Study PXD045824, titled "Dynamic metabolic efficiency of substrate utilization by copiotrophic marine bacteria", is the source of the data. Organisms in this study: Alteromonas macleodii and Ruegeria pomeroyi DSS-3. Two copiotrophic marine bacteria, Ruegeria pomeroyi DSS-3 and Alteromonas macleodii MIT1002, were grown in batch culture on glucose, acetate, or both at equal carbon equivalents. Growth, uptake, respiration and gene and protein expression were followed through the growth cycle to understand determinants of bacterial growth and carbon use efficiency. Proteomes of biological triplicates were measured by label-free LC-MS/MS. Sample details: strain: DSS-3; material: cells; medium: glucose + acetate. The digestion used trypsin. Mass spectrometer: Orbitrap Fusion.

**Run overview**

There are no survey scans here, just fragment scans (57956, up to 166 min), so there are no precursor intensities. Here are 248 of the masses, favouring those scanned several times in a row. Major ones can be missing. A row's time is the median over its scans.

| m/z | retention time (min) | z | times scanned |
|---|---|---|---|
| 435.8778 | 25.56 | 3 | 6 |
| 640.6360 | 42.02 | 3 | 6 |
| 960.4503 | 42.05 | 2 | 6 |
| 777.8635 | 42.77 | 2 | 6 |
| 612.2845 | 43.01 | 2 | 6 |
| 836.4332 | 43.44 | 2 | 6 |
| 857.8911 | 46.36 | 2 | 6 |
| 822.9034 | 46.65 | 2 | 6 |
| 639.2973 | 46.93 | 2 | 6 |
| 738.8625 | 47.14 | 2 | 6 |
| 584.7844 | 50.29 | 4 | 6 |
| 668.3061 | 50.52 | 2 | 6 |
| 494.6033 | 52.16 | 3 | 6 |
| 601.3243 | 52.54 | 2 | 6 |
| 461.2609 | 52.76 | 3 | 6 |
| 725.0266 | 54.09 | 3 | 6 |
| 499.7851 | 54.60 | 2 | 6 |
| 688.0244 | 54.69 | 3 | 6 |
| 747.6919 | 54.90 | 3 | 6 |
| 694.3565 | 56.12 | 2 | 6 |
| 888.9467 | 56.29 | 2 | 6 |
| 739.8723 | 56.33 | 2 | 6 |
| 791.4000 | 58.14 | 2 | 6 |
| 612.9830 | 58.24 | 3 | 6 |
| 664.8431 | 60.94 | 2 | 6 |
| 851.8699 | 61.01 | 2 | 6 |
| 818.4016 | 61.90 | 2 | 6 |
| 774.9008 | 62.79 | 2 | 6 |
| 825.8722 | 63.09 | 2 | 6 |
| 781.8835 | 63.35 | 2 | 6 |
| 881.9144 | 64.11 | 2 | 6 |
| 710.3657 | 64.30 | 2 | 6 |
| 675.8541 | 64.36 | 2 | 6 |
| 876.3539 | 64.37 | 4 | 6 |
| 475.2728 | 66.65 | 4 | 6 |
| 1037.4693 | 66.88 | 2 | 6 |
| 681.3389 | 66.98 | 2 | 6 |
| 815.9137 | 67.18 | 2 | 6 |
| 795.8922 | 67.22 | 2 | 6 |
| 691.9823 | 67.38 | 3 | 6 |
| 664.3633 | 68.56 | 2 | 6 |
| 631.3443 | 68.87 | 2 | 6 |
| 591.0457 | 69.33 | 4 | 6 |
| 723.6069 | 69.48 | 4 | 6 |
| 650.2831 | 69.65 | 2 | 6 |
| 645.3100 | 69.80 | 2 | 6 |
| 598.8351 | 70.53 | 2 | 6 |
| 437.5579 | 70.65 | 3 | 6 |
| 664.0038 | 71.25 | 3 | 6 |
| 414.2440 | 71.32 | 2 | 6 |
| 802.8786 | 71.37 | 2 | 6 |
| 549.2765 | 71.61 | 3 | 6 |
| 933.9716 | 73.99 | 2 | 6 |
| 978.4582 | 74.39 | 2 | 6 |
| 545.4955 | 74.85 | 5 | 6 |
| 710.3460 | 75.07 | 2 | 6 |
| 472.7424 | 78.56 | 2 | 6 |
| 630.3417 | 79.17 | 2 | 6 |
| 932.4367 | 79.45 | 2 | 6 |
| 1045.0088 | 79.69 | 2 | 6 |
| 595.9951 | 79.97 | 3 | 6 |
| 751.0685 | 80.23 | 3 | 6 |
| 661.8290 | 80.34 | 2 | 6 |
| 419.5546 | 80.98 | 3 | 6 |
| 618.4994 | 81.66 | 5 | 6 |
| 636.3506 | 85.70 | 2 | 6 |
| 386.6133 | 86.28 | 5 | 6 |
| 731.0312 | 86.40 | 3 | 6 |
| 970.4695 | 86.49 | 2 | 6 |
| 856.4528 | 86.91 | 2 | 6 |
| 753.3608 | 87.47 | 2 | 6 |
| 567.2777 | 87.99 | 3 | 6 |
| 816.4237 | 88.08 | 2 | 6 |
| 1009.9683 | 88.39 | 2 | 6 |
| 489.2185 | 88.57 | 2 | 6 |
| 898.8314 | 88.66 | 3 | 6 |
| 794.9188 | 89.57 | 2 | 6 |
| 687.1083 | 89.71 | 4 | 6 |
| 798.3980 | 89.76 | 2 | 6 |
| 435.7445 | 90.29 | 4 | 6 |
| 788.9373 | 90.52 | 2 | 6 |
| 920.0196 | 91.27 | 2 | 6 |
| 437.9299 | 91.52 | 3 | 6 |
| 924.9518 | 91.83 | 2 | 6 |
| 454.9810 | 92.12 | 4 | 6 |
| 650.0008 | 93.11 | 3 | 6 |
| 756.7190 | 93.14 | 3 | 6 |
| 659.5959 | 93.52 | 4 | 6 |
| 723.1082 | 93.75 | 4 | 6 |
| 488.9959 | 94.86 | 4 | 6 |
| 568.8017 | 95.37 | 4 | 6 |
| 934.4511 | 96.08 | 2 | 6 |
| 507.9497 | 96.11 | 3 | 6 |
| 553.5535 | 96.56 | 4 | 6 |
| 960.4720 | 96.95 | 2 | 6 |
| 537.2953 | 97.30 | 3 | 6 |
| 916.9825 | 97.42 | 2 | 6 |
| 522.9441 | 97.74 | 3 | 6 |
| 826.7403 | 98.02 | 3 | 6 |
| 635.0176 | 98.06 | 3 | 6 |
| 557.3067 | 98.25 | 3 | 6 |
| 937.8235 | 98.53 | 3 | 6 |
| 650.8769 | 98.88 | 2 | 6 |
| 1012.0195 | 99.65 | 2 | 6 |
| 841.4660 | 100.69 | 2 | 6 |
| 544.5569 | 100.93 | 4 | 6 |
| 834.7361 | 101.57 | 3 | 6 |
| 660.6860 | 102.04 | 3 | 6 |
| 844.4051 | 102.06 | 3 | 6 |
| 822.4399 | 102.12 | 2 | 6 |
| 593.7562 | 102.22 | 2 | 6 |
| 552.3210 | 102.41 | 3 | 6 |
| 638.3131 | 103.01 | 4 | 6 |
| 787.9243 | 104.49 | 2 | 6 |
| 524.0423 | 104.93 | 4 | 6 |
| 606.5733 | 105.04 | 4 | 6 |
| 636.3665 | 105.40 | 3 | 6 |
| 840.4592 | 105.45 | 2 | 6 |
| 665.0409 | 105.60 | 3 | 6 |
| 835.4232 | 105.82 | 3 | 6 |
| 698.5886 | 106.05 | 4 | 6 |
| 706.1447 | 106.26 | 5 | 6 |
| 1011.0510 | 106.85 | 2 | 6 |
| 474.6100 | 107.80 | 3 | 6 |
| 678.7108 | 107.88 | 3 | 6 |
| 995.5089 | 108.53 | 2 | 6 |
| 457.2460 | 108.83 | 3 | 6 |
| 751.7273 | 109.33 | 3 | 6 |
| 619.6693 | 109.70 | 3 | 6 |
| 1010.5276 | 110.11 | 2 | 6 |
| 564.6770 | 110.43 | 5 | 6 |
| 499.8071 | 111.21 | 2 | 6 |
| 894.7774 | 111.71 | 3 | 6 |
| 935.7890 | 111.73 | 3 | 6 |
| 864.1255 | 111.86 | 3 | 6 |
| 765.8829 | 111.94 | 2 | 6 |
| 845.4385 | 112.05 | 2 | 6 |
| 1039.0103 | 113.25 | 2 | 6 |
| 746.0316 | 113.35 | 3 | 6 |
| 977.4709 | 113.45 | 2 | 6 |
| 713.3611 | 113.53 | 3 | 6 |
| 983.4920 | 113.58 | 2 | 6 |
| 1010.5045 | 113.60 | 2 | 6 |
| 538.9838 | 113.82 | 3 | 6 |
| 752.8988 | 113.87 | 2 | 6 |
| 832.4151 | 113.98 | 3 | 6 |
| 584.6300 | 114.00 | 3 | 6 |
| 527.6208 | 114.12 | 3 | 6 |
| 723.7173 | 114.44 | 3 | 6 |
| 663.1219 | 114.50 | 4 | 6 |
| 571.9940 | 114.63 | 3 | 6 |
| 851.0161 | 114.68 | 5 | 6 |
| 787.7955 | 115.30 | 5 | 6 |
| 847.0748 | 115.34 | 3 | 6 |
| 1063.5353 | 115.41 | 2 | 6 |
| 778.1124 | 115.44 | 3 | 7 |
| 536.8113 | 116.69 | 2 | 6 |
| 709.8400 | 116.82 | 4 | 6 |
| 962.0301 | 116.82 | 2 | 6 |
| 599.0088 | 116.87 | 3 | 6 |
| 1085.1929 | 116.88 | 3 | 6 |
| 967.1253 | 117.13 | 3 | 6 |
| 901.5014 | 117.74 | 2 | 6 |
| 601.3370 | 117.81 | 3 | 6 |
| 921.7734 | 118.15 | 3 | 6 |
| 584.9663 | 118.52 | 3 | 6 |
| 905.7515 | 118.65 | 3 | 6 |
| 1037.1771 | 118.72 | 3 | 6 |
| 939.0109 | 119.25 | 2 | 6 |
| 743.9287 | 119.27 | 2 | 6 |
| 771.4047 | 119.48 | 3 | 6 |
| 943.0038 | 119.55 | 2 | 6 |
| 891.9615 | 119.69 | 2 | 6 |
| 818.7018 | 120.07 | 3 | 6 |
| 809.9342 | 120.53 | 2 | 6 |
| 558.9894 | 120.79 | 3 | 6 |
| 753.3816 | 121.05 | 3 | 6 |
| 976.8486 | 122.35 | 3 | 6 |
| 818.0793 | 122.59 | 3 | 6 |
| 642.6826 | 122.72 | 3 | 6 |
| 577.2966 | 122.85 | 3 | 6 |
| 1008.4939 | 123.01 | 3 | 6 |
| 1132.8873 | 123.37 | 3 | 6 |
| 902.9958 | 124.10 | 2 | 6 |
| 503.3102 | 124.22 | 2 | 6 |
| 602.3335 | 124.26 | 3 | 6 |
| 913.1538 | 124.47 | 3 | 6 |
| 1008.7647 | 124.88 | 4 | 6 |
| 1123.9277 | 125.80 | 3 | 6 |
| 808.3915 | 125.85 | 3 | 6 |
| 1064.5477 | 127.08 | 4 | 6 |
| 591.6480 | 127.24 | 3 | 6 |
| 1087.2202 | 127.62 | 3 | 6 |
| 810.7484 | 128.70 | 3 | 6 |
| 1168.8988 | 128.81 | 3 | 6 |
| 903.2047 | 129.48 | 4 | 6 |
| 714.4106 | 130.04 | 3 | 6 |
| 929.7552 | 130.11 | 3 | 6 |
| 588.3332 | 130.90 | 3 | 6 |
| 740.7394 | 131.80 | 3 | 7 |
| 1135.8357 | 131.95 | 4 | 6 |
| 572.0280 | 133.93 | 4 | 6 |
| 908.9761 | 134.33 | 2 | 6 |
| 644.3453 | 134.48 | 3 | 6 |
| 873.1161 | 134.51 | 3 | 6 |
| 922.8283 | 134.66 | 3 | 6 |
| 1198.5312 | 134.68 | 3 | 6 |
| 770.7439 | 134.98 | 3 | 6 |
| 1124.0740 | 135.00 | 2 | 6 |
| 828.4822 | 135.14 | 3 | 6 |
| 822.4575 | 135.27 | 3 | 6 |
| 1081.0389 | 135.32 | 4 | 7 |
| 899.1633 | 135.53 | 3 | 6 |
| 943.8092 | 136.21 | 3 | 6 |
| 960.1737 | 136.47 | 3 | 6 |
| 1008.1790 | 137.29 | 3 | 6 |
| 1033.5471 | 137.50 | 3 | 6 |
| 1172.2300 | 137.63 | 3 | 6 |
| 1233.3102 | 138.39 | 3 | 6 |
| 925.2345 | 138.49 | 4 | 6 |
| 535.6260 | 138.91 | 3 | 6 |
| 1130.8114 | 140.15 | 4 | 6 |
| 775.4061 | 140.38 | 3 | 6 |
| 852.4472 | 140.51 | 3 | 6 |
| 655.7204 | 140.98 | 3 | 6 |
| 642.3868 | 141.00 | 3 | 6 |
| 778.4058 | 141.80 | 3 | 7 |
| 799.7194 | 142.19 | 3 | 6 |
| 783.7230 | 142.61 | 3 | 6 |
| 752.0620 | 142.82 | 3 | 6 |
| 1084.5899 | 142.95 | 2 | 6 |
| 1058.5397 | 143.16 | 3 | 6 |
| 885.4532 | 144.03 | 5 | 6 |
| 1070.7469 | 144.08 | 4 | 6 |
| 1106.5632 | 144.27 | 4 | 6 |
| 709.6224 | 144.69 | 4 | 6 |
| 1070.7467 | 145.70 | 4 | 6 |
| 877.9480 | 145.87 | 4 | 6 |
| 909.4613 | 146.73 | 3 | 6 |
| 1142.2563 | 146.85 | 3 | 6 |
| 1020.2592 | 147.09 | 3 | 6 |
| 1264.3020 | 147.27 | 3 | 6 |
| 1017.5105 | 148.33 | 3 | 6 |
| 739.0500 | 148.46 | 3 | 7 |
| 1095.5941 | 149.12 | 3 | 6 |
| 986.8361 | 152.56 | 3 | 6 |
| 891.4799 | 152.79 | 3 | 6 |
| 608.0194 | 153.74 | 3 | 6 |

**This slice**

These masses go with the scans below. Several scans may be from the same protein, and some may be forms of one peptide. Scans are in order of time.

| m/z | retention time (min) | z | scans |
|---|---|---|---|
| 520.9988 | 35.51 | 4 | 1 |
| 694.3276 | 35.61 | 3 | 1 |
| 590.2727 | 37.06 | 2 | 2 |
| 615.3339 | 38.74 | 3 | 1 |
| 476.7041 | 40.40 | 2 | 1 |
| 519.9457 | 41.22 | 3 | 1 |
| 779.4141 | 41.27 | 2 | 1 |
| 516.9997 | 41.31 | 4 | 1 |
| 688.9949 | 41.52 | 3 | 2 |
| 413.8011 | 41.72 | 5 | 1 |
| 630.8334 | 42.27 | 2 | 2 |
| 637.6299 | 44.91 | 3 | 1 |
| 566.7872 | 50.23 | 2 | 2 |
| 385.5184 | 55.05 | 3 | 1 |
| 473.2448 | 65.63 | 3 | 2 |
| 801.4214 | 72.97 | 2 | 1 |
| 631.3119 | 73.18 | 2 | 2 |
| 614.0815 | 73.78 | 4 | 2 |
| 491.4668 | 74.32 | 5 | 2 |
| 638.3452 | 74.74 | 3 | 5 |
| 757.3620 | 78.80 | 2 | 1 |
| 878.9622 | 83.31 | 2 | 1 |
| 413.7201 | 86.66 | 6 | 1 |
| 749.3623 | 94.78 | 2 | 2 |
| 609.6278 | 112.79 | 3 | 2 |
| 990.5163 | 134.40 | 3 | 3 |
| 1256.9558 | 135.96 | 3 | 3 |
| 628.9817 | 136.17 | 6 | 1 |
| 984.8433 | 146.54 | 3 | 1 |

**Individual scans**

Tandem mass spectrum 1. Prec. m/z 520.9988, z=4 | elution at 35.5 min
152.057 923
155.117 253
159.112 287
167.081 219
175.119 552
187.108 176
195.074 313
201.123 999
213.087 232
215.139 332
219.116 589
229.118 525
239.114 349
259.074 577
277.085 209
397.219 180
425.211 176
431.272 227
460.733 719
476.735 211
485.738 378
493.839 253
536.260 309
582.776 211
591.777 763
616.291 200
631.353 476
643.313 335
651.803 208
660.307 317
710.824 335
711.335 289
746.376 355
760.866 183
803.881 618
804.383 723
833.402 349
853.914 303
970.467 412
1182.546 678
Peptide: VEM(+15.99)VSVTHPDHSDAEQKR, probability 0.99
Fragment ions: int(VS-CO) = 159.112, y1 = 175.119, int(VS) = 187.108, a2 = 201.123, int(PD) = 213.087, b2 = 229.118, int(TH) = 239.114, int(EM(+15.99)-H2O) = 259.074, int(EM(+15.99)) = 277.085, int(SVTH) = 425.211, y3 = 431.272, y8-H2O(2+) = 476.735, y8(2+) = 485.738, y14(3+) = 536.260, y10-H2O(2+) = 582.776, y10(2+) = 591.777, y5 = 631.353, b6-H2O = 643.313, y11(2+) = 660.307, y12(2+) = 710.824, y6 = 746.376, y14(2+) = 803.881, y14(2+) M+1 = 804.383, y7 = 833.402, y8 = 970.467, y10 = 1182.546

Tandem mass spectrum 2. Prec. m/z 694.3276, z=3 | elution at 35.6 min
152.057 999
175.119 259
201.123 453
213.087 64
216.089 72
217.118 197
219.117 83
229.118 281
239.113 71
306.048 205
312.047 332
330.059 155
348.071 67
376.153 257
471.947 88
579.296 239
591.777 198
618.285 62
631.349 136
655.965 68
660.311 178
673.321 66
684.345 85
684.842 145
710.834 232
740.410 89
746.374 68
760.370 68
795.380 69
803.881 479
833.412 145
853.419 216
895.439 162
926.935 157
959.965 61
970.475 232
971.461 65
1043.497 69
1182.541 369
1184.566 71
The same neutral mass as scan 1, at another charge and at about the same time. Shared peaks include scan 1's y6, y7, y8, y10, y10(2+), y11(2+), y12(2+) and y14(2+).
Peptide: VEM(+15.99)VSVTHPDHSDAEQKR, probability 0.99
Fragment ions: y1 = 175.119, a2 = 201.123, int(PD) = 213.087, b2 = 229.118, int(TH) = 239.113, b3 = 376.153, y10(2+) = 591.777, y5 = 631.349, y11(2+) = 660.311, y12(2+) = 710.834, y6 = 746.374, y13(2+) = 760.370, y14-NH3(2+) = 795.380, y14(2+) = 803.881, y7 = 833.412, y15(2+) = 853.419, y16(2+) = 926.935, y8 = 970.475, y10 = 1182.541, b11-CH4SO = 1184.566

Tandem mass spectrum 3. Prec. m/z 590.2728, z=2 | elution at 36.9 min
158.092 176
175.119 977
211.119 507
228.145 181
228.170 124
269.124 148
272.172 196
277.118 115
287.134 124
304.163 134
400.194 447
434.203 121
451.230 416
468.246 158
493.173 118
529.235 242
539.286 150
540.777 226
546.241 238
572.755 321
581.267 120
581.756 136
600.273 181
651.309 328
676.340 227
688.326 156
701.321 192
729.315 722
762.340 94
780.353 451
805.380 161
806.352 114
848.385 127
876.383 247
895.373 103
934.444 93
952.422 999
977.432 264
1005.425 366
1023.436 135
Peptide: ARGDEAEFER, probability 0.99
Fragment ions: y1-NH3 = 158.092, y1 = 175.119, b2-NH3 = 211.119, b2 = 228.145, int(EF) = 277.118, y2-NH3 = 287.134, y2 = 304.163, b4 = 400.194, y3-NH3 = 434.203, y3 = 451.230, b5 = 529.235, y9-NH3(2+) = 546.241, parent-H2O(2+) = 581.267, parent-NH3(2+) = 581.756, b6 = 600.273, y5 = 651.309, a7 = 701.321, b7 = 729.315, y6-H2O = 762.340, y6 = 780.353, a8 = 848.385, b8 = 876.383, y7 = 895.373, a9 = 977.432, b9 = 1005.425
Probable second peptide in the scan: VKFEHATGYK, charge 2, m/z 590.31; its peaks: b2 = 228.170, y4 = 468.246, y5 = 539.286, y6 = 676.340, y7 = 805.380

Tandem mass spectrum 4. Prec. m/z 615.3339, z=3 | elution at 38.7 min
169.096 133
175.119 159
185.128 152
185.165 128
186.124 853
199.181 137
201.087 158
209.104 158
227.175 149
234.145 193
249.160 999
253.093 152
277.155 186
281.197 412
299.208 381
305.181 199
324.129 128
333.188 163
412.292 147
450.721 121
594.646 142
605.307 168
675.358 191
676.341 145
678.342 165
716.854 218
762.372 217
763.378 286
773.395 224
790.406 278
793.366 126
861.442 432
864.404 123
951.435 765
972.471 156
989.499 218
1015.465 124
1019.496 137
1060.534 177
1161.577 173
Peptide: GKILAAETAQADQNKASK, probability 0.99
Fragment ions: b2-NH3 = 169.096, int(LA) = 185.128, b2 = 186.124, int(IL-CO) = 199.181, int(AE) = 201.087, int(IL) = 227.175, y2 = 234.145, b3-H2O = 281.197, b3 = 299.208, y3 = 305.181, b4 = 412.292, y14(2+) = 716.854, y15(2+) = 773.395, y7 = 790.406, y8 = 861.442, y9-NH3 = 972.471, y9 = 989.499, y10 = 1060.534, y11 = 1161.577
Probable second peptide in the scan: YISADAQSSSAK, charge 2, m/z 614.29; its peaks: b2 = 277.155, y7 = 678.342, y8 = 793.366, y9 = 864.404, y10 = 951.435

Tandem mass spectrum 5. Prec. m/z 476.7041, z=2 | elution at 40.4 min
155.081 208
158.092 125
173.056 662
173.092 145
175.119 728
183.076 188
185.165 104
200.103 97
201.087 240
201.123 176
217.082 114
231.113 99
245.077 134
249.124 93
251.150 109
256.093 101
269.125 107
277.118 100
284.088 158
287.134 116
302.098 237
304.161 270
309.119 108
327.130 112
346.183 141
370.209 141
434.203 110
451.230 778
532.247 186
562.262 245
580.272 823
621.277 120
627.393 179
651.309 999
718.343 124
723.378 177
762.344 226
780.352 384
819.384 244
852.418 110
Against scan 3, the neutral mass is about 227.14 Da lighter. Shared peaks include scan 3's y1, y2, y3, y5 and y6. Shifted by that mass: scan 3's b4 to 173.056 (b2 here), b5 to 302.098 (b3 here).
Peptide: GDEAEFER, probability 0.99
Fragment ions: y1-NH3 = 158.092, b2 = 173.056, int(EA-CO) = 173.092, y1 = 175.119, int(EA-H2O) = 183.076, int(EA) = 201.087, int(DE-CO) = 217.082, int(DE) = 245.077, int(EF-CO) = 249.124, int(EF) = 277.118, b3-H2O = 284.088, y2-NH3 = 287.134, b3 = 302.098, y2 = 304.161, y3-NH3 = 434.203, y3 = 451.230, y4-H2O = 562.262, y4 = 580.272, y5 = 651.309, y6-H2O = 762.344, y6 = 780.352

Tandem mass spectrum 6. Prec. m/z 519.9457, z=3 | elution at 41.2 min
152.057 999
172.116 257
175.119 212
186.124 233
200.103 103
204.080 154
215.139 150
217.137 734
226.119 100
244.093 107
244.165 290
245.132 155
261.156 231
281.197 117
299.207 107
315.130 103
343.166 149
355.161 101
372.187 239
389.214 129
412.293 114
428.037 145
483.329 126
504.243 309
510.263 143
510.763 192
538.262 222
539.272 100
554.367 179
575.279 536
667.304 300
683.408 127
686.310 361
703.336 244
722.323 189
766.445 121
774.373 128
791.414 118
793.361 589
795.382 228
Against scan 4, the neutral mass is about 286.16 Da lighter. The peaks in common include that scan's b2, b3 and b4. Shifted by that mass: scan 4's y7 to 504.243 (y4 here), y8 to 575.279 (y5 here), y9 to 703.336 (y6 here), y10 to 774.373 (y7 here).
Peptide: GKILAAETAQADQNK, probability 0.99
Fragment ions: b2 = 186.124, int(AQ) = 200.103, int(DQ) = 244.093, y2 = 261.156, b3-H2O = 281.197, b3 = 299.207, int(QAD) = 315.130, y6-H2O(2+) = 343.166, y3-NH3 = 372.187, y3 = 389.214, b4 = 412.293, b5 = 483.329, y4 = 504.243, b6 = 554.367, y5 = 575.279, b7 = 683.408, y6-NH3 = 686.310, y6 = 703.336, b8-H2O = 766.445, y7 = 774.373

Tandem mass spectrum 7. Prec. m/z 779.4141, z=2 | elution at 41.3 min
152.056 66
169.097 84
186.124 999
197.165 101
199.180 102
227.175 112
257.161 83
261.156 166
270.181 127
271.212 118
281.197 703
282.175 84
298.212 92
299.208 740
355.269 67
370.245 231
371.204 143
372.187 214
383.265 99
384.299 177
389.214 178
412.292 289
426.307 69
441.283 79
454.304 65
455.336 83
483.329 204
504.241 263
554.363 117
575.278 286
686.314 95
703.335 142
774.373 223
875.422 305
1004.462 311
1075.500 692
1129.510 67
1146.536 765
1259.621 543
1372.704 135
The same neutral mass as scan 6, at another charge and at about the same time. The peaks in common include scan 6's b5, b6, y2, y3, y4, y5, y6 and y7.
Peptide: GKILAAETAQADQNK, probability 0.99
Fragment ions: b2-NH3 = 169.097, b2 = 186.124, int(IL-CO) = 199.180, int(IL) = 227.175, y2 = 261.156, a3 = 271.212, b3-H2O = 281.197, int(ILA) = 298.212, b3 = 299.208, int(KIL) = 355.269, y3-H2O = 371.204, y3-NH3 = 372.187, a4 = 384.299, y3 = 389.214, b4 = 412.292, int(KILA) = 426.307, a5 = 455.336, b5 = 483.329, y4 = 504.241, b6 = 554.363, y5 = 575.278, y6-NH3 = 686.314, y6 = 703.335, y7 = 774.373, y8 = 875.422, y9 = 1004.462, y10 = 1075.500, y11-NH3 = 1129.510, y11 = 1146.536, y12 = 1259.621, y13 = 1372.704

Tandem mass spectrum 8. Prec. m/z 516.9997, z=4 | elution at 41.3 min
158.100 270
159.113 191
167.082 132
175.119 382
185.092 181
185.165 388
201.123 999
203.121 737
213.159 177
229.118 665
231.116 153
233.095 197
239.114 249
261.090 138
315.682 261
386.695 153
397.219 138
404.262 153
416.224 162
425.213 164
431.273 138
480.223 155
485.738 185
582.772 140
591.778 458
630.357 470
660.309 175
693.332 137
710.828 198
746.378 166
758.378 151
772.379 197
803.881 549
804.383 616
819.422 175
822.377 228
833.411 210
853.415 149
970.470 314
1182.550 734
Compared with scan 2, this peptide measures about 15.99 Da lighter. Shared peaks include scan 2's y1, y7, y8, y10, y10(2+), y12(2+), y14(2+) and y15(2+).
Peptide: VEMVSVTHPDHSDAEQKR, probability 0.99
Fragment ions: y1 = 175.119, a2 = 201.123, int(MV-CO) = 203.121, b2 = 229.118, int(MV) = 231.116, int(EM-CO) = 233.095, int(TH) = 239.114, int(EM) = 261.090, int(SVTH) = 425.213, y3 = 431.273, y8(2+) = 485.738, y10-H2O(2+) = 582.772, y10(2+) = 591.778, b12(2+) = 660.309, y12(2+) = 710.828, b7 = 746.378, y14(2+) = 803.881, y14(2+) M+1 = 804.383, y7 = 833.411, y15(2+) = 853.415, y8 = 970.470, y10 = 1182.550

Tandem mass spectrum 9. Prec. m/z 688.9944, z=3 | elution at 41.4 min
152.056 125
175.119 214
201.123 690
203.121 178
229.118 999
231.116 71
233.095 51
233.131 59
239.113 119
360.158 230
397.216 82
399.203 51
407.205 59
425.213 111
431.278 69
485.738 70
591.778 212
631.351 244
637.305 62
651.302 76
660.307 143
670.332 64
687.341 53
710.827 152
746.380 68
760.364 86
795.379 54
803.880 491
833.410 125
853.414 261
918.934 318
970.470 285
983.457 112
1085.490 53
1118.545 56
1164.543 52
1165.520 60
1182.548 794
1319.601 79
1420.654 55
The same neutral mass as scan 8, in a different charge state and at about the same time. The peaks in common include scan 8's y7, y8, y8(2+), y10, y10(2+), y12(2+), y14(2+) and y15(2+).
Peptide: VEMVSVTHPDHSDAEQKR, probability 0.99
Fragment ions: y1 = 175.119, a2 = 201.123, int(MV-CO) = 203.121, b2 = 229.118, int(MV) = 231.116, int(TH) = 239.113, b3 = 360.158, int(SVTH) = 425.213, y8(2+) = 485.738, y10(2+) = 591.778, y5 = 631.351, b12-H2O(2+) = 651.302, b12(2+) = 660.307, y12(2+) = 710.827, b7 = 746.380, y13(2+) = 760.364, y14(2+) = 803.880, y7 = 833.410, y15(2+) = 853.414, y16(2+) = 918.934, y8 = 970.470, y17(2+) = 983.457, y9 = 1085.490, y10-H2O = 1164.543, y10-NH3 = 1165.520, y10 = 1182.548, b12 = 1319.601, y12 = 1420.654

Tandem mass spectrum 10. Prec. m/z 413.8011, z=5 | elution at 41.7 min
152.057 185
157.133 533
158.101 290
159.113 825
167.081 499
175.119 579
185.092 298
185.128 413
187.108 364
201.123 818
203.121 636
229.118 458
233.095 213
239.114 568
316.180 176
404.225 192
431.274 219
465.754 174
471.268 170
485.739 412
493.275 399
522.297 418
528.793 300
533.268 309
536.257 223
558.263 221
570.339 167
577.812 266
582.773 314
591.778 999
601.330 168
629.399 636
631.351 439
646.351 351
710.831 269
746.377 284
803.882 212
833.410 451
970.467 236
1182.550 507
The same neutral mass as scan 8, at another charge and at about the same time. The peaks in common include that scan's y3, y7, y8, y8(2+), y10, y10(2+), y12(2+) and y14(2+).
Peptide: VEMVSVTHPDHSDAEQKR, probability 0.99
Fragment ions: int(VS-CO) = 159.113, y1 = 175.119, int(VS) = 187.108, a2 = 201.123, b2 = 229.118, int(TH) = 239.114, y5(2+) = 316.180, y3 = 431.274, y8(2+) = 485.739, y14(3+) = 536.257, y10-H2O(2+) = 582.773, y10(2+) = 591.778, y5 = 631.351, y12(2+) = 710.831, b7 = 746.377, y14(2+) = 803.882, y7 = 833.410, y8 = 970.467, y10 = 1182.550

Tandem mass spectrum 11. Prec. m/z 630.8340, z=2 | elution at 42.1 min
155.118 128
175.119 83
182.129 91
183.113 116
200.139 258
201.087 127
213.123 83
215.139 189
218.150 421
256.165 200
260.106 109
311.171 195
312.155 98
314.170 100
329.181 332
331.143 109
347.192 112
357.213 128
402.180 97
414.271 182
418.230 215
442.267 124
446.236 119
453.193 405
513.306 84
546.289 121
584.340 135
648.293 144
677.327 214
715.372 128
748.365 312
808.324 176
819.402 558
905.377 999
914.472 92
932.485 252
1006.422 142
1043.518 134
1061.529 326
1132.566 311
Peptide: KAEIAAMQAEAK, probability 0.99
Fragment ions: b2-H2O = 182.129, b2-NH3 = 183.113, b2 = 200.139, int(AE) = 201.087, y2 = 218.150, int(MQ) = 260.106, b3-H2O = 311.171, b3-NH3 = 312.155, int(AEI) = 314.170, b3 = 329.181, int(AMQ) = 331.143, y3 = 347.192, int(AAMQ) = 402.180, a4 = 414.271, y4 = 418.230, b4 = 442.267, b5 = 513.306, y5 = 546.289, b6 = 584.340, y6 = 677.327, y7 = 748.365, y8 = 819.402, b9 = 914.472, y9 = 932.485, b10 = 1043.518, y10 = 1061.529, y11 = 1132.566
Probable second peptide in the scan: AALTPC(+57.02)SDEAAR, charge 2, m/z 631.30; its peaks: y1 = 175.119, b3 = 256.165, b4 = 357.213, y4 = 446.236, y6 = 648.293, y7 = 808.324, y8 = 905.377, y9 = 1006.422

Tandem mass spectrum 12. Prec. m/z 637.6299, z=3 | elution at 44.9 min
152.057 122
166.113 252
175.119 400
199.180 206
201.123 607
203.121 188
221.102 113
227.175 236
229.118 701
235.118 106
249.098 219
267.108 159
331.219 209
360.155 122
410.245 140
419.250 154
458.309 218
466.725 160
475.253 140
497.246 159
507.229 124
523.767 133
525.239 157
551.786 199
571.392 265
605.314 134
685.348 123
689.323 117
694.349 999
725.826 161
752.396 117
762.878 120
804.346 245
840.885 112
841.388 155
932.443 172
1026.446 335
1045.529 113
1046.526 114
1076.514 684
Peptide: VEMVSVTHPDHSDAEQK at M+2, probability 0.70
Fragment ions: a2 = 201.123, b2 = 229.118, b3 = 360.155, y4 = 475.253, y13(2+) = 725.826, y15(2+) = 840.885, y15(2+) M+1 = 841.388, y9 = 1026.446

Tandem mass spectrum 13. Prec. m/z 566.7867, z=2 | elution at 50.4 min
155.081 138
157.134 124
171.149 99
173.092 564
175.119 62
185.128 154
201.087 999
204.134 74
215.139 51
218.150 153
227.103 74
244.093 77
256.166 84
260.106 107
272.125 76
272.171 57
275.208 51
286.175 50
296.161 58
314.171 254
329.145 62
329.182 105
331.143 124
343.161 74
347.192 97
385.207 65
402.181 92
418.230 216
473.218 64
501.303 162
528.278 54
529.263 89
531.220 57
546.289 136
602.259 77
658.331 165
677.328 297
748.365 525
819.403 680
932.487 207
Compared with scan 11, the neutral mass is about 128.09 Da lighter. Shared peaks include scan 11's y2, y3, y4, y5, y6, y7, y8 and y9. Moved by the same mass: scan 11's b3 to 201.087 (b2 here), b4 to 314.171 (b3 here), b5 to 385.207 (b4 here).
Peptide: AEIAAMQAEAK, probability 0.99
Fragment ions: int(IA-CO) = 157.134, a2 = 173.092, int(IA) = 185.128, b2 = 201.087, y2 = 218.150, int(IAA) = 256.166, int(MQ) = 260.106, int(AEA) = 272.125, a3 = 286.175, b3-H2O = 296.161, b3 = 314.171, int(QAE) = 329.145, y3-H2O = 329.182, int(AMQ) = 331.143, y3 = 347.192, b4 = 385.207, int(AAMQ) = 402.181, y4 = 418.230, y5-H2O = 528.278, y5-NH3 = 529.263, y5 = 546.289, y6 = 677.328, y7 = 748.365, y8 = 819.403, y9 = 932.487

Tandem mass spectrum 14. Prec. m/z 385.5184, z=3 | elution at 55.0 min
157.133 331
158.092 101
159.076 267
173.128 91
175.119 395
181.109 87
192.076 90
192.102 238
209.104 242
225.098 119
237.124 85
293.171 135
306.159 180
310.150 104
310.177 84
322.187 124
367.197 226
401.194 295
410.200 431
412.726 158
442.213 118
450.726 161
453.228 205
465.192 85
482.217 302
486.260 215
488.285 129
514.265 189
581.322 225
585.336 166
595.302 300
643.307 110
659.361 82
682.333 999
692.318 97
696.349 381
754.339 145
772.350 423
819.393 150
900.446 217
Peptide: YTAHSLC(+57.02)FR, probability 0.99
Fragment ions: y1-NH3 = 158.092, y1 = 175.119, a2 = 237.124, int(TAH) = 310.150, y2 = 322.187, y6-H2O(2+) = 401.194, y6(2+) = 410.200, y3-NH3 = 465.192, y3 = 482.217, y4 = 595.302, y5 = 682.333, y6 = 819.393
Probable second peptide in the scan: AALKEEFGYK, charge 3, m/z 385.87; its peaks: y2 = 310.177, y3 = 367.197, y4 = 514.265, y5 = 643.307, y6 = 772.350, y7 = 900.446

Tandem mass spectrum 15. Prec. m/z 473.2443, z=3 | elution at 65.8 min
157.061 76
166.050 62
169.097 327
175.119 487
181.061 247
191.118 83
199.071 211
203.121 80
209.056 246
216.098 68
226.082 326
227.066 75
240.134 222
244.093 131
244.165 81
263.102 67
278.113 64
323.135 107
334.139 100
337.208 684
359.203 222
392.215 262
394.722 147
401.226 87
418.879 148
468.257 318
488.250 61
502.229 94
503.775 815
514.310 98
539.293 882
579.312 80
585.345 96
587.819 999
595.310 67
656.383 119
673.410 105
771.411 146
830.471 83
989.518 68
Peptide: ENPAAFDAALSRR, probability 0.99
Fragment ions: int(PA) = 169.097, y1 = 175.119, a2 = 216.098, b2-H2O = 226.082, b2-NH3 = 227.066, int(PAA) = 240.134, b2 = 244.093, int(FD) = 263.102, b3-H2O = 323.135, int(AFD) = 334.139, y6(2+) = 337.208, y11(3+) = 392.215, y7(2+) = 394.722, y3-NH3 = 401.226, y8(2+) = 468.257, int(PAAFD) = 502.229, y9(2+) = 503.775, y4-NH3 = 514.310, y10(2+) = 539.293, y11-NH3(2+) = 579.312, y5-NH3 = 585.345, y11(2+) = 587.819, y6-NH3 = 656.383, y6 = 673.410, y7-NH3 = 771.411, y9-NH3 = 989.518

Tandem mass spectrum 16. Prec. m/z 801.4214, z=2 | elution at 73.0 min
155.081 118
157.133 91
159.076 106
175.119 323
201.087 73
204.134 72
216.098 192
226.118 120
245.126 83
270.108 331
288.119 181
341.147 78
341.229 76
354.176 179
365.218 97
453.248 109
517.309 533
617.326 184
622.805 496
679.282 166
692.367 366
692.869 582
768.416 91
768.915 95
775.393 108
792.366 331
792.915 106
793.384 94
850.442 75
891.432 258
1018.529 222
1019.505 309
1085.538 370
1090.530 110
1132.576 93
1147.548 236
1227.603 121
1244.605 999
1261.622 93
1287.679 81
Peptide: AIRENPAAFDAALSR, probability 0.99
Fragment ions: a2 = 157.133, y1 = 175.119, y2-NH3 = 245.126, int(ENP) = 341.147, b3 = 341.229, int(NPAA) = 354.176, b4-NH3 = 453.248, y5 = 517.309, y12-NH3(2+) = 622.805, parent-NH3(2+) = 792.915, y8 = 850.442, y10 = 1018.529, b10 = 1085.538, y11 = 1132.576, b12 = 1227.603, y12 = 1261.622

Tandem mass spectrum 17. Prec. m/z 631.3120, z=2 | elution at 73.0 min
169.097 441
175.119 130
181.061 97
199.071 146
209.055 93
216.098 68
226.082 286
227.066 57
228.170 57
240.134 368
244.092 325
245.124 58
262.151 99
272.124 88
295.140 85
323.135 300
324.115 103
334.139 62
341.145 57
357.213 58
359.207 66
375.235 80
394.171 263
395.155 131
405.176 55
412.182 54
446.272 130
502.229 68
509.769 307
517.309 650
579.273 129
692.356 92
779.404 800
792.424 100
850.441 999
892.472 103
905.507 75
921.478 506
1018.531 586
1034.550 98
Against scan 15, this peptide measures about 156.10 Da lighter. Shared peaks include scan 15's b2 and y1. Moved by the same mass, divided by the ion's charge: scan 15's y6 to 517.309 (y5 here), y11(2+) to 509.769 (y10(2+) here).
Peptide: ENPAAFDAALSR, probability 0.99
Fragment ions: int(PA) = 169.097, y1 = 175.119, a2 = 216.098, b2-H2O = 226.082, b2-NH3 = 227.066, int(PAA) = 240.134, b2 = 244.092, y2-NH3 = 245.124, y2 = 262.151, b3-H2O = 323.135, int(AFD) = 334.139, b3 = 341.145, y3 = 375.235, b4-H2O = 394.171, b4-NH3 = 395.155, int(AAFD) = 405.176, b4 = 412.182, y4 = 446.272, int(PAAFD) = 502.229, y10(2+) = 509.769, y5 = 517.309, y7 = 779.404, y8 = 850.441, y9 = 921.478, y10 = 1018.531

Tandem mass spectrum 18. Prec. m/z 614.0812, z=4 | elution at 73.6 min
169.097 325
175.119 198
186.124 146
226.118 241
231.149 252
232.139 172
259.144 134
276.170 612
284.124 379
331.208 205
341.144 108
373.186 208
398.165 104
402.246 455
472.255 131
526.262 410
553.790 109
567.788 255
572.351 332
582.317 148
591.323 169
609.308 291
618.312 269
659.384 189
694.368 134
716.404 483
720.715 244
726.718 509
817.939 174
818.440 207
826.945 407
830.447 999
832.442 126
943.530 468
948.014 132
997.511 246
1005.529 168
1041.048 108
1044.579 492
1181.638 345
Peptide: FKPADGGKPQFVHTLNGSGLAVGR, probability 0.99
Fragment ions: int(PA) = 169.097, y1 = 175.119, int(GK) = 186.124, int(PQ) = 226.118, y2 = 232.139, b2-NH3 = 259.144, b2 = 276.170, int(PAD) = 284.124, y3 = 331.208, int(PADG) = 341.144, int(PQF) = 373.186, int(PADGG) = 398.165, y4 = 402.246, int(PQFV) = 472.255, int(PADGGK) = 526.262, y6 = 572.351, y12-H2O(2+) = 582.317, y12(2+) = 591.323, y7 = 659.384, y21(3+) = 694.368, y8 = 716.404, y22(3+) = 726.718, y16-H2O(2+) = 817.939, y16-NH3(2+) = 818.440, y16(2+) = 826.945, y9 = 830.447, y10 = 943.530, y19(2+) = 948.014, y20(2+) = 1005.529, y21(2+) = 1041.048, y11 = 1044.579, y12 = 1181.638

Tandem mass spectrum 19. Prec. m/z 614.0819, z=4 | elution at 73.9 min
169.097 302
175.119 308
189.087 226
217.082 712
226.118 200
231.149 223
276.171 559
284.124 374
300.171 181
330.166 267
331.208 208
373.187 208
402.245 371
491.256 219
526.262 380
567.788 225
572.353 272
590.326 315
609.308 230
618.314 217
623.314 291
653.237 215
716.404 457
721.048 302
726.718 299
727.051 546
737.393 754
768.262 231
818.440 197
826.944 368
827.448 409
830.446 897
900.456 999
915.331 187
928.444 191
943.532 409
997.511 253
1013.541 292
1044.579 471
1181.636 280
The same precursor as scan 18 and at about the same time. The peaks in common include scan 18's y6, y8, y9, y10, y11, y12, y16(2+) and y22(3+).
Peptide: FKPADGGKPQFVHTLNGSGLAVGR, probability 0.90
Fragment ions: y1 = 175.119, b2 = 276.171, int(PAD) = 284.124, y3 = 331.208, int(PQF) = 373.187, y4 = 402.245, int(PADGGK) = 526.262, y6 = 572.353, y8 = 716.404, y22(3+) = 726.718, y22(3+) M+1 = 727.051, y16-NH3(2+) = 818.440, y16(2+) = 826.944, y16(2+) M+1 = 827.448, y9 = 830.446, y10 = 943.532, y11 = 1044.579, y12 = 1181.636

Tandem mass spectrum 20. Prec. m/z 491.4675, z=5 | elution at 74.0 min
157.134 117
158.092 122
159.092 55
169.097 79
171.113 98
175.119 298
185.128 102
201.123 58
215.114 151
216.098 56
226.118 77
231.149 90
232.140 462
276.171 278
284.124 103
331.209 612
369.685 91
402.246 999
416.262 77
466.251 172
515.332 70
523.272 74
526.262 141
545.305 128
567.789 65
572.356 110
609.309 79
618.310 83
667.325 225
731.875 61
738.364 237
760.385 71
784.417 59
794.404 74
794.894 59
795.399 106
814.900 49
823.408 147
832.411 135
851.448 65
Same neutral mass as scan 19, in a different charge state and at about the same time. Shared peaks include scan 19's b2, y1, y3, y4 and y6.
Peptide: FKPADGGKPQFVHTLNGSGLAVGR, probability 0.90
Fragment ions: y1-NH3 = 158.092, int(PA) = 169.097, int(GL) = 171.113, y1 = 175.119, y2-NH3 = 215.114, int(PQ) = 226.118, y2 = 232.140, b2 = 276.171, int(PAD) = 284.124, y3 = 331.209, y4 = 402.246, y5 = 515.332, int(PADGGK) = 526.262, y6 = 572.356
Probable second peptide in the scan: IAADKGLDLSQIAGSGPHGR, charge 4, m/z 491.51; its peaks: b2 = 185.128, y4 = 466.251, y5 = 523.272, y7 = 667.325, y8 = 738.364, b8 = 784.417, y9 = 851.448

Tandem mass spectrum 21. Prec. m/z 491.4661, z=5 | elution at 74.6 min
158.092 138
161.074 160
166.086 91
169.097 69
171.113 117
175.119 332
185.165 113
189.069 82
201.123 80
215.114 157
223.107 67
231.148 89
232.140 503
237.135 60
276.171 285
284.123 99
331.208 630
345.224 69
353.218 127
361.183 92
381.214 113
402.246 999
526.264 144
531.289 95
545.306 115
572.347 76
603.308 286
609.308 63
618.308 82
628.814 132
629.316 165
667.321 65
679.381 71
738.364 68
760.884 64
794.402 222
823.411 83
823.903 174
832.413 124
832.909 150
Same neutral mass as scan 18, at another charge. The peaks in common include that scan's b2, y1, y2, y3, y4 and y6.
Peptide: FKPADGGKPQFVHTLNGSGLAVGR, probability 0.90
Fragment ions: y1-NH3 = 158.092, int(PA) = 169.097, int(GL) = 171.113, y1 = 175.119, y2-NH3 = 215.114, y2 = 232.140, int(VH) = 237.135, b2 = 276.171, int(PAD) = 284.123, y3 = 331.208, a3 = 345.224, y4 = 402.246, int(PADGGK) = 526.264, y6 = 572.347

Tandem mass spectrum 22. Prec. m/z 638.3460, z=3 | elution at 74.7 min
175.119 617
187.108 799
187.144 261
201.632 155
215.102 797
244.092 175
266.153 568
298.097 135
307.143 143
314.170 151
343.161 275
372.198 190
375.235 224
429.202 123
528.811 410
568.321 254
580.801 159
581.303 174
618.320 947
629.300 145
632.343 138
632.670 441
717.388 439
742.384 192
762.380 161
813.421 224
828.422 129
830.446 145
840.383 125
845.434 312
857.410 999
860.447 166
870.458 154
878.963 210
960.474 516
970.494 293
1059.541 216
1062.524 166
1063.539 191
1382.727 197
Peptide: RGSAPVSSDILALDEARR, probability 0.99
Fragment ions: y1 = 175.119, int(VS) = 187.108, y3(2+) = 201.632, y4(2+) = 266.153, b4 = 372.198, y9(2+) = 528.811, b6 = 568.321, y5-NH3 = 629.300, parent-H2O(3+) = 632.343, parent-NH3(3+) = 632.670, b8 = 742.384, y7-NH3 = 813.421, y7 = 830.446, b9-NH3 = 840.383, b9 = 857.410, y17(2+) = 878.963, b10 = 970.494, b14 = 1382.727
Probable second peptide in the scan: DVVDQVGADVTR, charge 2, m/z 637.32; its peaks: b2 = 215.102, b3 = 314.170, y3 = 375.235, y6 = 618.320, y7 = 717.388, y9 = 960.474, y10 = 1059.541

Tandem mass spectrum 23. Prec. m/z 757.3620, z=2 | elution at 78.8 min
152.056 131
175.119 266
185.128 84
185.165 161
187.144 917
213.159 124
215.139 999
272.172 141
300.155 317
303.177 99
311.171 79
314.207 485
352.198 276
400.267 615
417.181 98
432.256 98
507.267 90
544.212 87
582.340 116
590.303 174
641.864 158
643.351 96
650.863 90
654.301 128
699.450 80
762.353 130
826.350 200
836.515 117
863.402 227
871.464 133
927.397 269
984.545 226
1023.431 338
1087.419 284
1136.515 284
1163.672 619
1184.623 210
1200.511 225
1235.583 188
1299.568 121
Peptide: TIVLC(+57.02)TGDM(+15.99)GFGAR, probability 0.99
Fragment ions: y1 = 175.119, int(IV-CO) = 185.165, a2 = 187.144, int(IV) = 213.159, b2 = 215.139, y3 = 303.177, b3 = 314.207, y5 = 507.267, y10(2+) = 544.212, y6-CH4SO = 590.303, y6 = 654.301, y8-CH4SO = 762.353, y8 = 826.350, y9-CH4SO = 863.402, y9 = 927.397, y10-CH4SO = 1023.431, y10 = 1087.419, y11-CH4SO = 1136.515, y11 = 1200.511, y12-CH4SO = 1235.583

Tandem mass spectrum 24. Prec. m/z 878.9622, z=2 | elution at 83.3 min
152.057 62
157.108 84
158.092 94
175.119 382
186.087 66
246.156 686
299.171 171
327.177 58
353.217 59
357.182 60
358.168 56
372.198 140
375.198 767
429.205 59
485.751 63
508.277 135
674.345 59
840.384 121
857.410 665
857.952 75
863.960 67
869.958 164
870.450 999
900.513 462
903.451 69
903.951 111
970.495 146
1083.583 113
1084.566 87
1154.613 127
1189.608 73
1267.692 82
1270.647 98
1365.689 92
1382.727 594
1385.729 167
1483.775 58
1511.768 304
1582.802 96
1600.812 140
Relative to scan 22, the neutral mass is about 156.11 Da lighter. Recurring here: that scan's b4, b9, b10, b14 and y1. Shifted by that mass: scan 22's y7 to 674.345 (y6 here).
Peptide: RGSAPVSSDILALDEAR, probability 0.99
Fragment ions: y1-H2O = 157.108, y1-NH3 = 158.092, y1 = 175.119, y2 = 246.156, y3-H2O = 357.182, y3-NH3 = 358.168, b4 = 372.198, y3 = 375.198, b9(2+) = 429.205, b10(2+) = 485.751, y9(2+) = 508.277, y6 = 674.345, b9-NH3 = 840.384, b9 = 857.410, parent-H2O(2+) = 869.958, parent-NH3(2+) = 870.450, y8 = 900.513, b10 = 970.495, b11 = 1083.583, y10-H2O = 1084.566, b12 = 1154.613, y11 = 1189.608, b13 = 1267.692, y12-H2O = 1270.647, b14-NH3 = 1365.689, b14 = 1382.727, y13 = 1385.729, a15 = 1483.775, b15 = 1511.768, b16 = 1582.802, y16 = 1600.812

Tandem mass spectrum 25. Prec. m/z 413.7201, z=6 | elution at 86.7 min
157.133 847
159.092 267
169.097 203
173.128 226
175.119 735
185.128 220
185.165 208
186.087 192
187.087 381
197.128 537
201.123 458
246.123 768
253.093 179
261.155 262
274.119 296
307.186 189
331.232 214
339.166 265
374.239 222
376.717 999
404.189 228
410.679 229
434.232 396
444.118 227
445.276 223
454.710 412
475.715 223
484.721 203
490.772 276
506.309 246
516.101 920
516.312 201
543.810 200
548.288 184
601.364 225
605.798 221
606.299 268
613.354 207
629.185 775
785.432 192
Peptide: unidentified

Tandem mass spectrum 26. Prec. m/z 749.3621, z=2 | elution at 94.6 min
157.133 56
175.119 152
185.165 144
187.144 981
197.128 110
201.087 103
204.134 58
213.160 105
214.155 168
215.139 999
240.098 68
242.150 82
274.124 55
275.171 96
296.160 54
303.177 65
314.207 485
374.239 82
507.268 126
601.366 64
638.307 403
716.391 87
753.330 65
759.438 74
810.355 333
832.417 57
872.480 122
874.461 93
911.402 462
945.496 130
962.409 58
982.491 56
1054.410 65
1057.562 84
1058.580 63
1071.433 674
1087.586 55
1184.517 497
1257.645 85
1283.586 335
Relative to scan 23, this peptide measures about 16.00 Da lighter. Shared peaks include scan 23's b2, b3, y1, y3 and y5. Moved by the same mass: that scan's y6 to 638.307, y8 to 810.355, y9 to 911.402, y10 to 1071.433, y11 to 1184.517.
Peptide: TIVLC(+57.02)TGDMGFGAR, probability 0.99
Fragment ions: y1 = 175.119, int(IV-CO) = 185.165, a2 = 187.144, b2-H2O = 197.128, int(IV) = 213.160, b2 = 215.139, int(LC(+57.02)) = 274.124, y3 = 303.177, b3 = 314.207, y5 = 507.268, y6 = 638.307, y7 = 753.330, y8 = 810.355, y9 = 911.402, y10-NH3 = 1054.410, y10 = 1071.433, y11 = 1184.517, y12 = 1283.586

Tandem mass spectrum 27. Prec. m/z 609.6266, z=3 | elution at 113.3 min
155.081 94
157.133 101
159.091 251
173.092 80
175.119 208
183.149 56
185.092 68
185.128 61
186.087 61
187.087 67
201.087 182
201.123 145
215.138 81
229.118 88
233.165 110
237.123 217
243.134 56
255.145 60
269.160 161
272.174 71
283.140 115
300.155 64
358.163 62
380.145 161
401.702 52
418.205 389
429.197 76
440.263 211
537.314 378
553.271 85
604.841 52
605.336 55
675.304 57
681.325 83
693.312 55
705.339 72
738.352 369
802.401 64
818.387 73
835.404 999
Peptide: TYDIEAWLPGQNTYR, probability 0.99
Fragment ions: int(PG) = 155.081, imm W = 159.091, int(EA-CO) = 173.092, y1 = 175.119, int(GQ) = 186.087, int(EA) = 201.087, int(DI-CO) = 201.123, int(IE-CO) = 215.138, int(DI) = 229.118, a2 = 237.123, int(IE) = 243.134, int(PGQ) = 283.140, int(DIE) = 358.163, b3 = 380.145, y7(2+) = 418.205, int(DIEA) = 429.197, y4 = 553.271, b6-H2O = 675.304, y5 = 681.325, b6 = 693.312, y6 = 738.352, y7 = 835.404

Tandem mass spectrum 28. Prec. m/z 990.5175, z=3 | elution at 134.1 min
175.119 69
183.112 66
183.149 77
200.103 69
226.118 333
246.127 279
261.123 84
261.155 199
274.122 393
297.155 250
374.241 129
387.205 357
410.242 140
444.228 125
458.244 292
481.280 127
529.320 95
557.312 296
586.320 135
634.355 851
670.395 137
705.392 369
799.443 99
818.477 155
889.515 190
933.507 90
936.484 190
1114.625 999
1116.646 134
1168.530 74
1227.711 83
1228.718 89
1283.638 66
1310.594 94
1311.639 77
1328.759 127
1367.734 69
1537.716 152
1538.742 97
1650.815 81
Peptide: C(+57.02)LIAVLENGQNADGSVTLPQALAPYLGGK, probability 0.99
Fragment ions: int(QA) = 200.103, int(PQ) = 226.118, a2 = 246.127, int(PY) = 261.123, y3 = 261.155, b2 = 274.122, int(PQA) = 297.155, y4 = 374.241, b3 = 387.205, int(LPQA) = 410.242, b4 = 458.244, int(PQALA) = 481.280, a5 = 529.320, b5 = 557.312, y6 = 634.355, b6 = 670.395, y7 = 705.392, b7 = 799.443, y8 = 818.477, y9 = 889.515, y11 = 1114.625, y12 = 1227.711, y12 M+1 = 1228.718, b12 = 1283.638, y13 = 1328.759

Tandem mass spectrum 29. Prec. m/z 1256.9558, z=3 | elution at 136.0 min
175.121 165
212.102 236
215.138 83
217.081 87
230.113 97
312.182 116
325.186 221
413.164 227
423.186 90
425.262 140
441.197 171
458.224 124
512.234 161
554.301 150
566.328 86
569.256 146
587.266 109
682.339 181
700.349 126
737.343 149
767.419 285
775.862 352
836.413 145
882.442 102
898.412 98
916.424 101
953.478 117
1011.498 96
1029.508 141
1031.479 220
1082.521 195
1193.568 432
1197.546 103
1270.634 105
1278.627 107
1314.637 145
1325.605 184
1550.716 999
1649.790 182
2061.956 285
Peptide: ELDTQLSELLAGLPNLPAEDVPQGADEADNVELHR, probability 0.99
Fragment ions: y1 = 175.121, int(PN) = 212.102, a2 = 215.138, int(DT) = 217.081, int(TQ) = 230.113, y2 = 312.182, int(LPN) = 325.186, int(PAED) = 413.164, y3 = 425.262, b4-H2O = 441.197, int(LDTQ) = 458.224, int(PAEDV) = 512.234, y4 = 554.301, b5-H2O = 569.256, b5 = 587.266, b6-H2O = 682.339, b6 = 700.349, y6 = 767.419, y14(2+) = 775.862, y7 = 882.442, b8-H2O = 898.412, b8 = 916.424, y8 = 953.478, b9-H2O = 1011.498, b9 = 1029.508, y19(2+) = 1031.479, y9 = 1082.521, y22(2+) = 1193.568, y10 = 1197.546, y24(2+) = 1278.627, y12 = 1325.605, y14 = 1550.716, y15 = 1649.790, y19 = 2061.956

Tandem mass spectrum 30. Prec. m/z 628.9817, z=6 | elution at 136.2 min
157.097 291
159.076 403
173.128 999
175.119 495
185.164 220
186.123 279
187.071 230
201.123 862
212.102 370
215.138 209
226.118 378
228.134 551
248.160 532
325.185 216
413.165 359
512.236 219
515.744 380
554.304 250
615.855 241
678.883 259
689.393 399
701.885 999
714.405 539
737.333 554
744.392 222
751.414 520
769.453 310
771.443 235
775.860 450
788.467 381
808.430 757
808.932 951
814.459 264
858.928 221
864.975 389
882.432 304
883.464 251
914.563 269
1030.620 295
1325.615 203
Same neutral mass as scan 29, in a different charge state and at about the same time. The peaks in common include that scan's y1, y4, y7, y12 and y14(2+).
Peptide: ELDTQLSELLAGLPNLPAEDVPQGADEADNVELHR, probability 0.60
Fragment ions: y1 = 175.119, a2 = 215.138, y4 = 554.304, y14(2+) = 775.860, y7 = 882.432, y12 = 1325.615

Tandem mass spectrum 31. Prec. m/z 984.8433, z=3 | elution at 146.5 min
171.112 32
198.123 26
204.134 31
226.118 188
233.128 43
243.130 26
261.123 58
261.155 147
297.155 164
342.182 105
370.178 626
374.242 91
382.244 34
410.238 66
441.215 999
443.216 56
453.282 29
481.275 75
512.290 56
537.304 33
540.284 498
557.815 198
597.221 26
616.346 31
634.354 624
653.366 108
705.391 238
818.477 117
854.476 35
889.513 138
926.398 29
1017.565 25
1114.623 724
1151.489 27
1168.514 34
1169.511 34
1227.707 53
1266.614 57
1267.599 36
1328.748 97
Against scan 28, the neutral mass is about 17.02 Da lighter. Shared peaks include scan 28's y4, y6, y7, y8, y9, y11, y12 and y13. Shifted by that mass: scan 28's b3 to 370.178, b4 to 441.215, b5 to 540.284, b6 to 653.366, b12 to 1266.614.
Peptide: C(+39.99)LIAVLENGQNADGSVTLPQALAPYLGGK, probability 0.70
Fragment ions: int(AV) = 171.112, int(PQ-CO) = 198.123, y2 = 204.134, int(PQ) = 226.118, int(PY-CO) = 233.128, int(PY) = 261.123, y3 = 261.155, int(PQA) = 297.155, a3 = 342.182, b3 = 370.178, y4 = 374.242, int(LPQA) = 410.238, b4 = 441.215, int(PQALA) = 481.275, a5 = 512.290, y5 = 537.304, b5 = 540.284, y11(2+) = 557.815, y6 = 634.354, b6 = 653.366, y7 = 705.391, y8 = 818.477, y9 = 889.513, y10 = 1017.565, y11 = 1114.623, y12 = 1227.707, b12 = 1266.614, y13 = 1328.748

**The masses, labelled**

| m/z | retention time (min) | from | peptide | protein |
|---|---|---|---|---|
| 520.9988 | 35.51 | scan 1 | VEM(+15.99)VSVTHPDHSDAEQKR | serS |
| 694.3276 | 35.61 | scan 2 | VEM(+15.99)VSVTHPDHSDAEQKR | serS |
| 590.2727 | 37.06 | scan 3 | ARGDEAEFER | serS |
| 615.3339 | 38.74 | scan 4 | GKILAAETAQADQNKASK | serS |
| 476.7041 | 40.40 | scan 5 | GDEAEFER | serS |
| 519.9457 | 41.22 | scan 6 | GKILAAETAQADQNK | serS |
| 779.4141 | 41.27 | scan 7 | GKILAAETAQADQNK | serS |
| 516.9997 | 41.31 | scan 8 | VEMVSVTHPDHSDAEQKR | serS |
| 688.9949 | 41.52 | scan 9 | VEMVSVTHPDHSDAEQKR | serS |
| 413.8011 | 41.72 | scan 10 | VEMVSVTHPDHSDAEQKR | serS |
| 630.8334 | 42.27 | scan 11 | KAEIAAMQAEAK | serS |
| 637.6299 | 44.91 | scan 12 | VEMVSVTHPDHSDAEQK at M+2 (uncertain) | serS, if the peptide is right |
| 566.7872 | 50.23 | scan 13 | AEIAAMQAEAK | serS |
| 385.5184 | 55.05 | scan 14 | YTAHSLC(+57.02)FR | serS |
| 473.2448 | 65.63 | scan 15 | ENPAAFDAALSRR | serS |
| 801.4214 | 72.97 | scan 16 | AIRENPAAFDAALSR | serS |
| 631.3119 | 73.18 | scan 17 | ENPAAFDAALSR | serS |
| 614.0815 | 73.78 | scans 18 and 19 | FKPADGGKPQFVHTLNGSGLAVGR | serS |
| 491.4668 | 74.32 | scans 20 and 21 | FKPADGGKPQFVHTLNGSGLAVGR | serS |
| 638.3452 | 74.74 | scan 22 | RGSAPVSSDILALDEARR | serS |
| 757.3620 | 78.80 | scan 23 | TIVLC(+57.02)TGDM(+15.99)GFGAR | serS |
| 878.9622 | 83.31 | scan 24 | RGSAPVSSDILALDEAR | serS |
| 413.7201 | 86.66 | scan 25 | not assigned | - |
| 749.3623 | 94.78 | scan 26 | TIVLC(+57.02)TGDMGFGAR | serS |
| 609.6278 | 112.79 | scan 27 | TYDIEAWLPGQNTYR | serS |
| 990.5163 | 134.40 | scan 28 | C(+57.02)LIAVLENGQNADGSVTLPQALAPYLGGK | serS |
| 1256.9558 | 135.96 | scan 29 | ELDTQLSELLAGLPNLPAEDVPQGADEADNVELHR | serS |
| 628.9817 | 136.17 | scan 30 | ELDTQLSELLAGLPNLPAEDVPQGADEADNVELHR (uncertain) | serS, if the peptide is right |
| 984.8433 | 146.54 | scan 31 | C(+39.99)LIAVLENGQNADGSVTLPQALAPYLGGK (uncertain) | serS, if the peptide is right |

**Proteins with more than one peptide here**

- Scans 1, 2, 3, 4, 5, 6, 7, 8, 9, 10, 11, 13, 14, 15, 16, 17, 18, 19, 20, 21, 22, 23, 24, 26, 27, 28 and 29: 18 peptides of Serine--tRNA ligase (serS, Q5LR07). These scans cover residues 6-56, 63-72, 81-127, 254-262, 284-301, 319-332, 334-348 and 368-420 of its 430 residues. Scans 12, 30 and 31 may belong here too.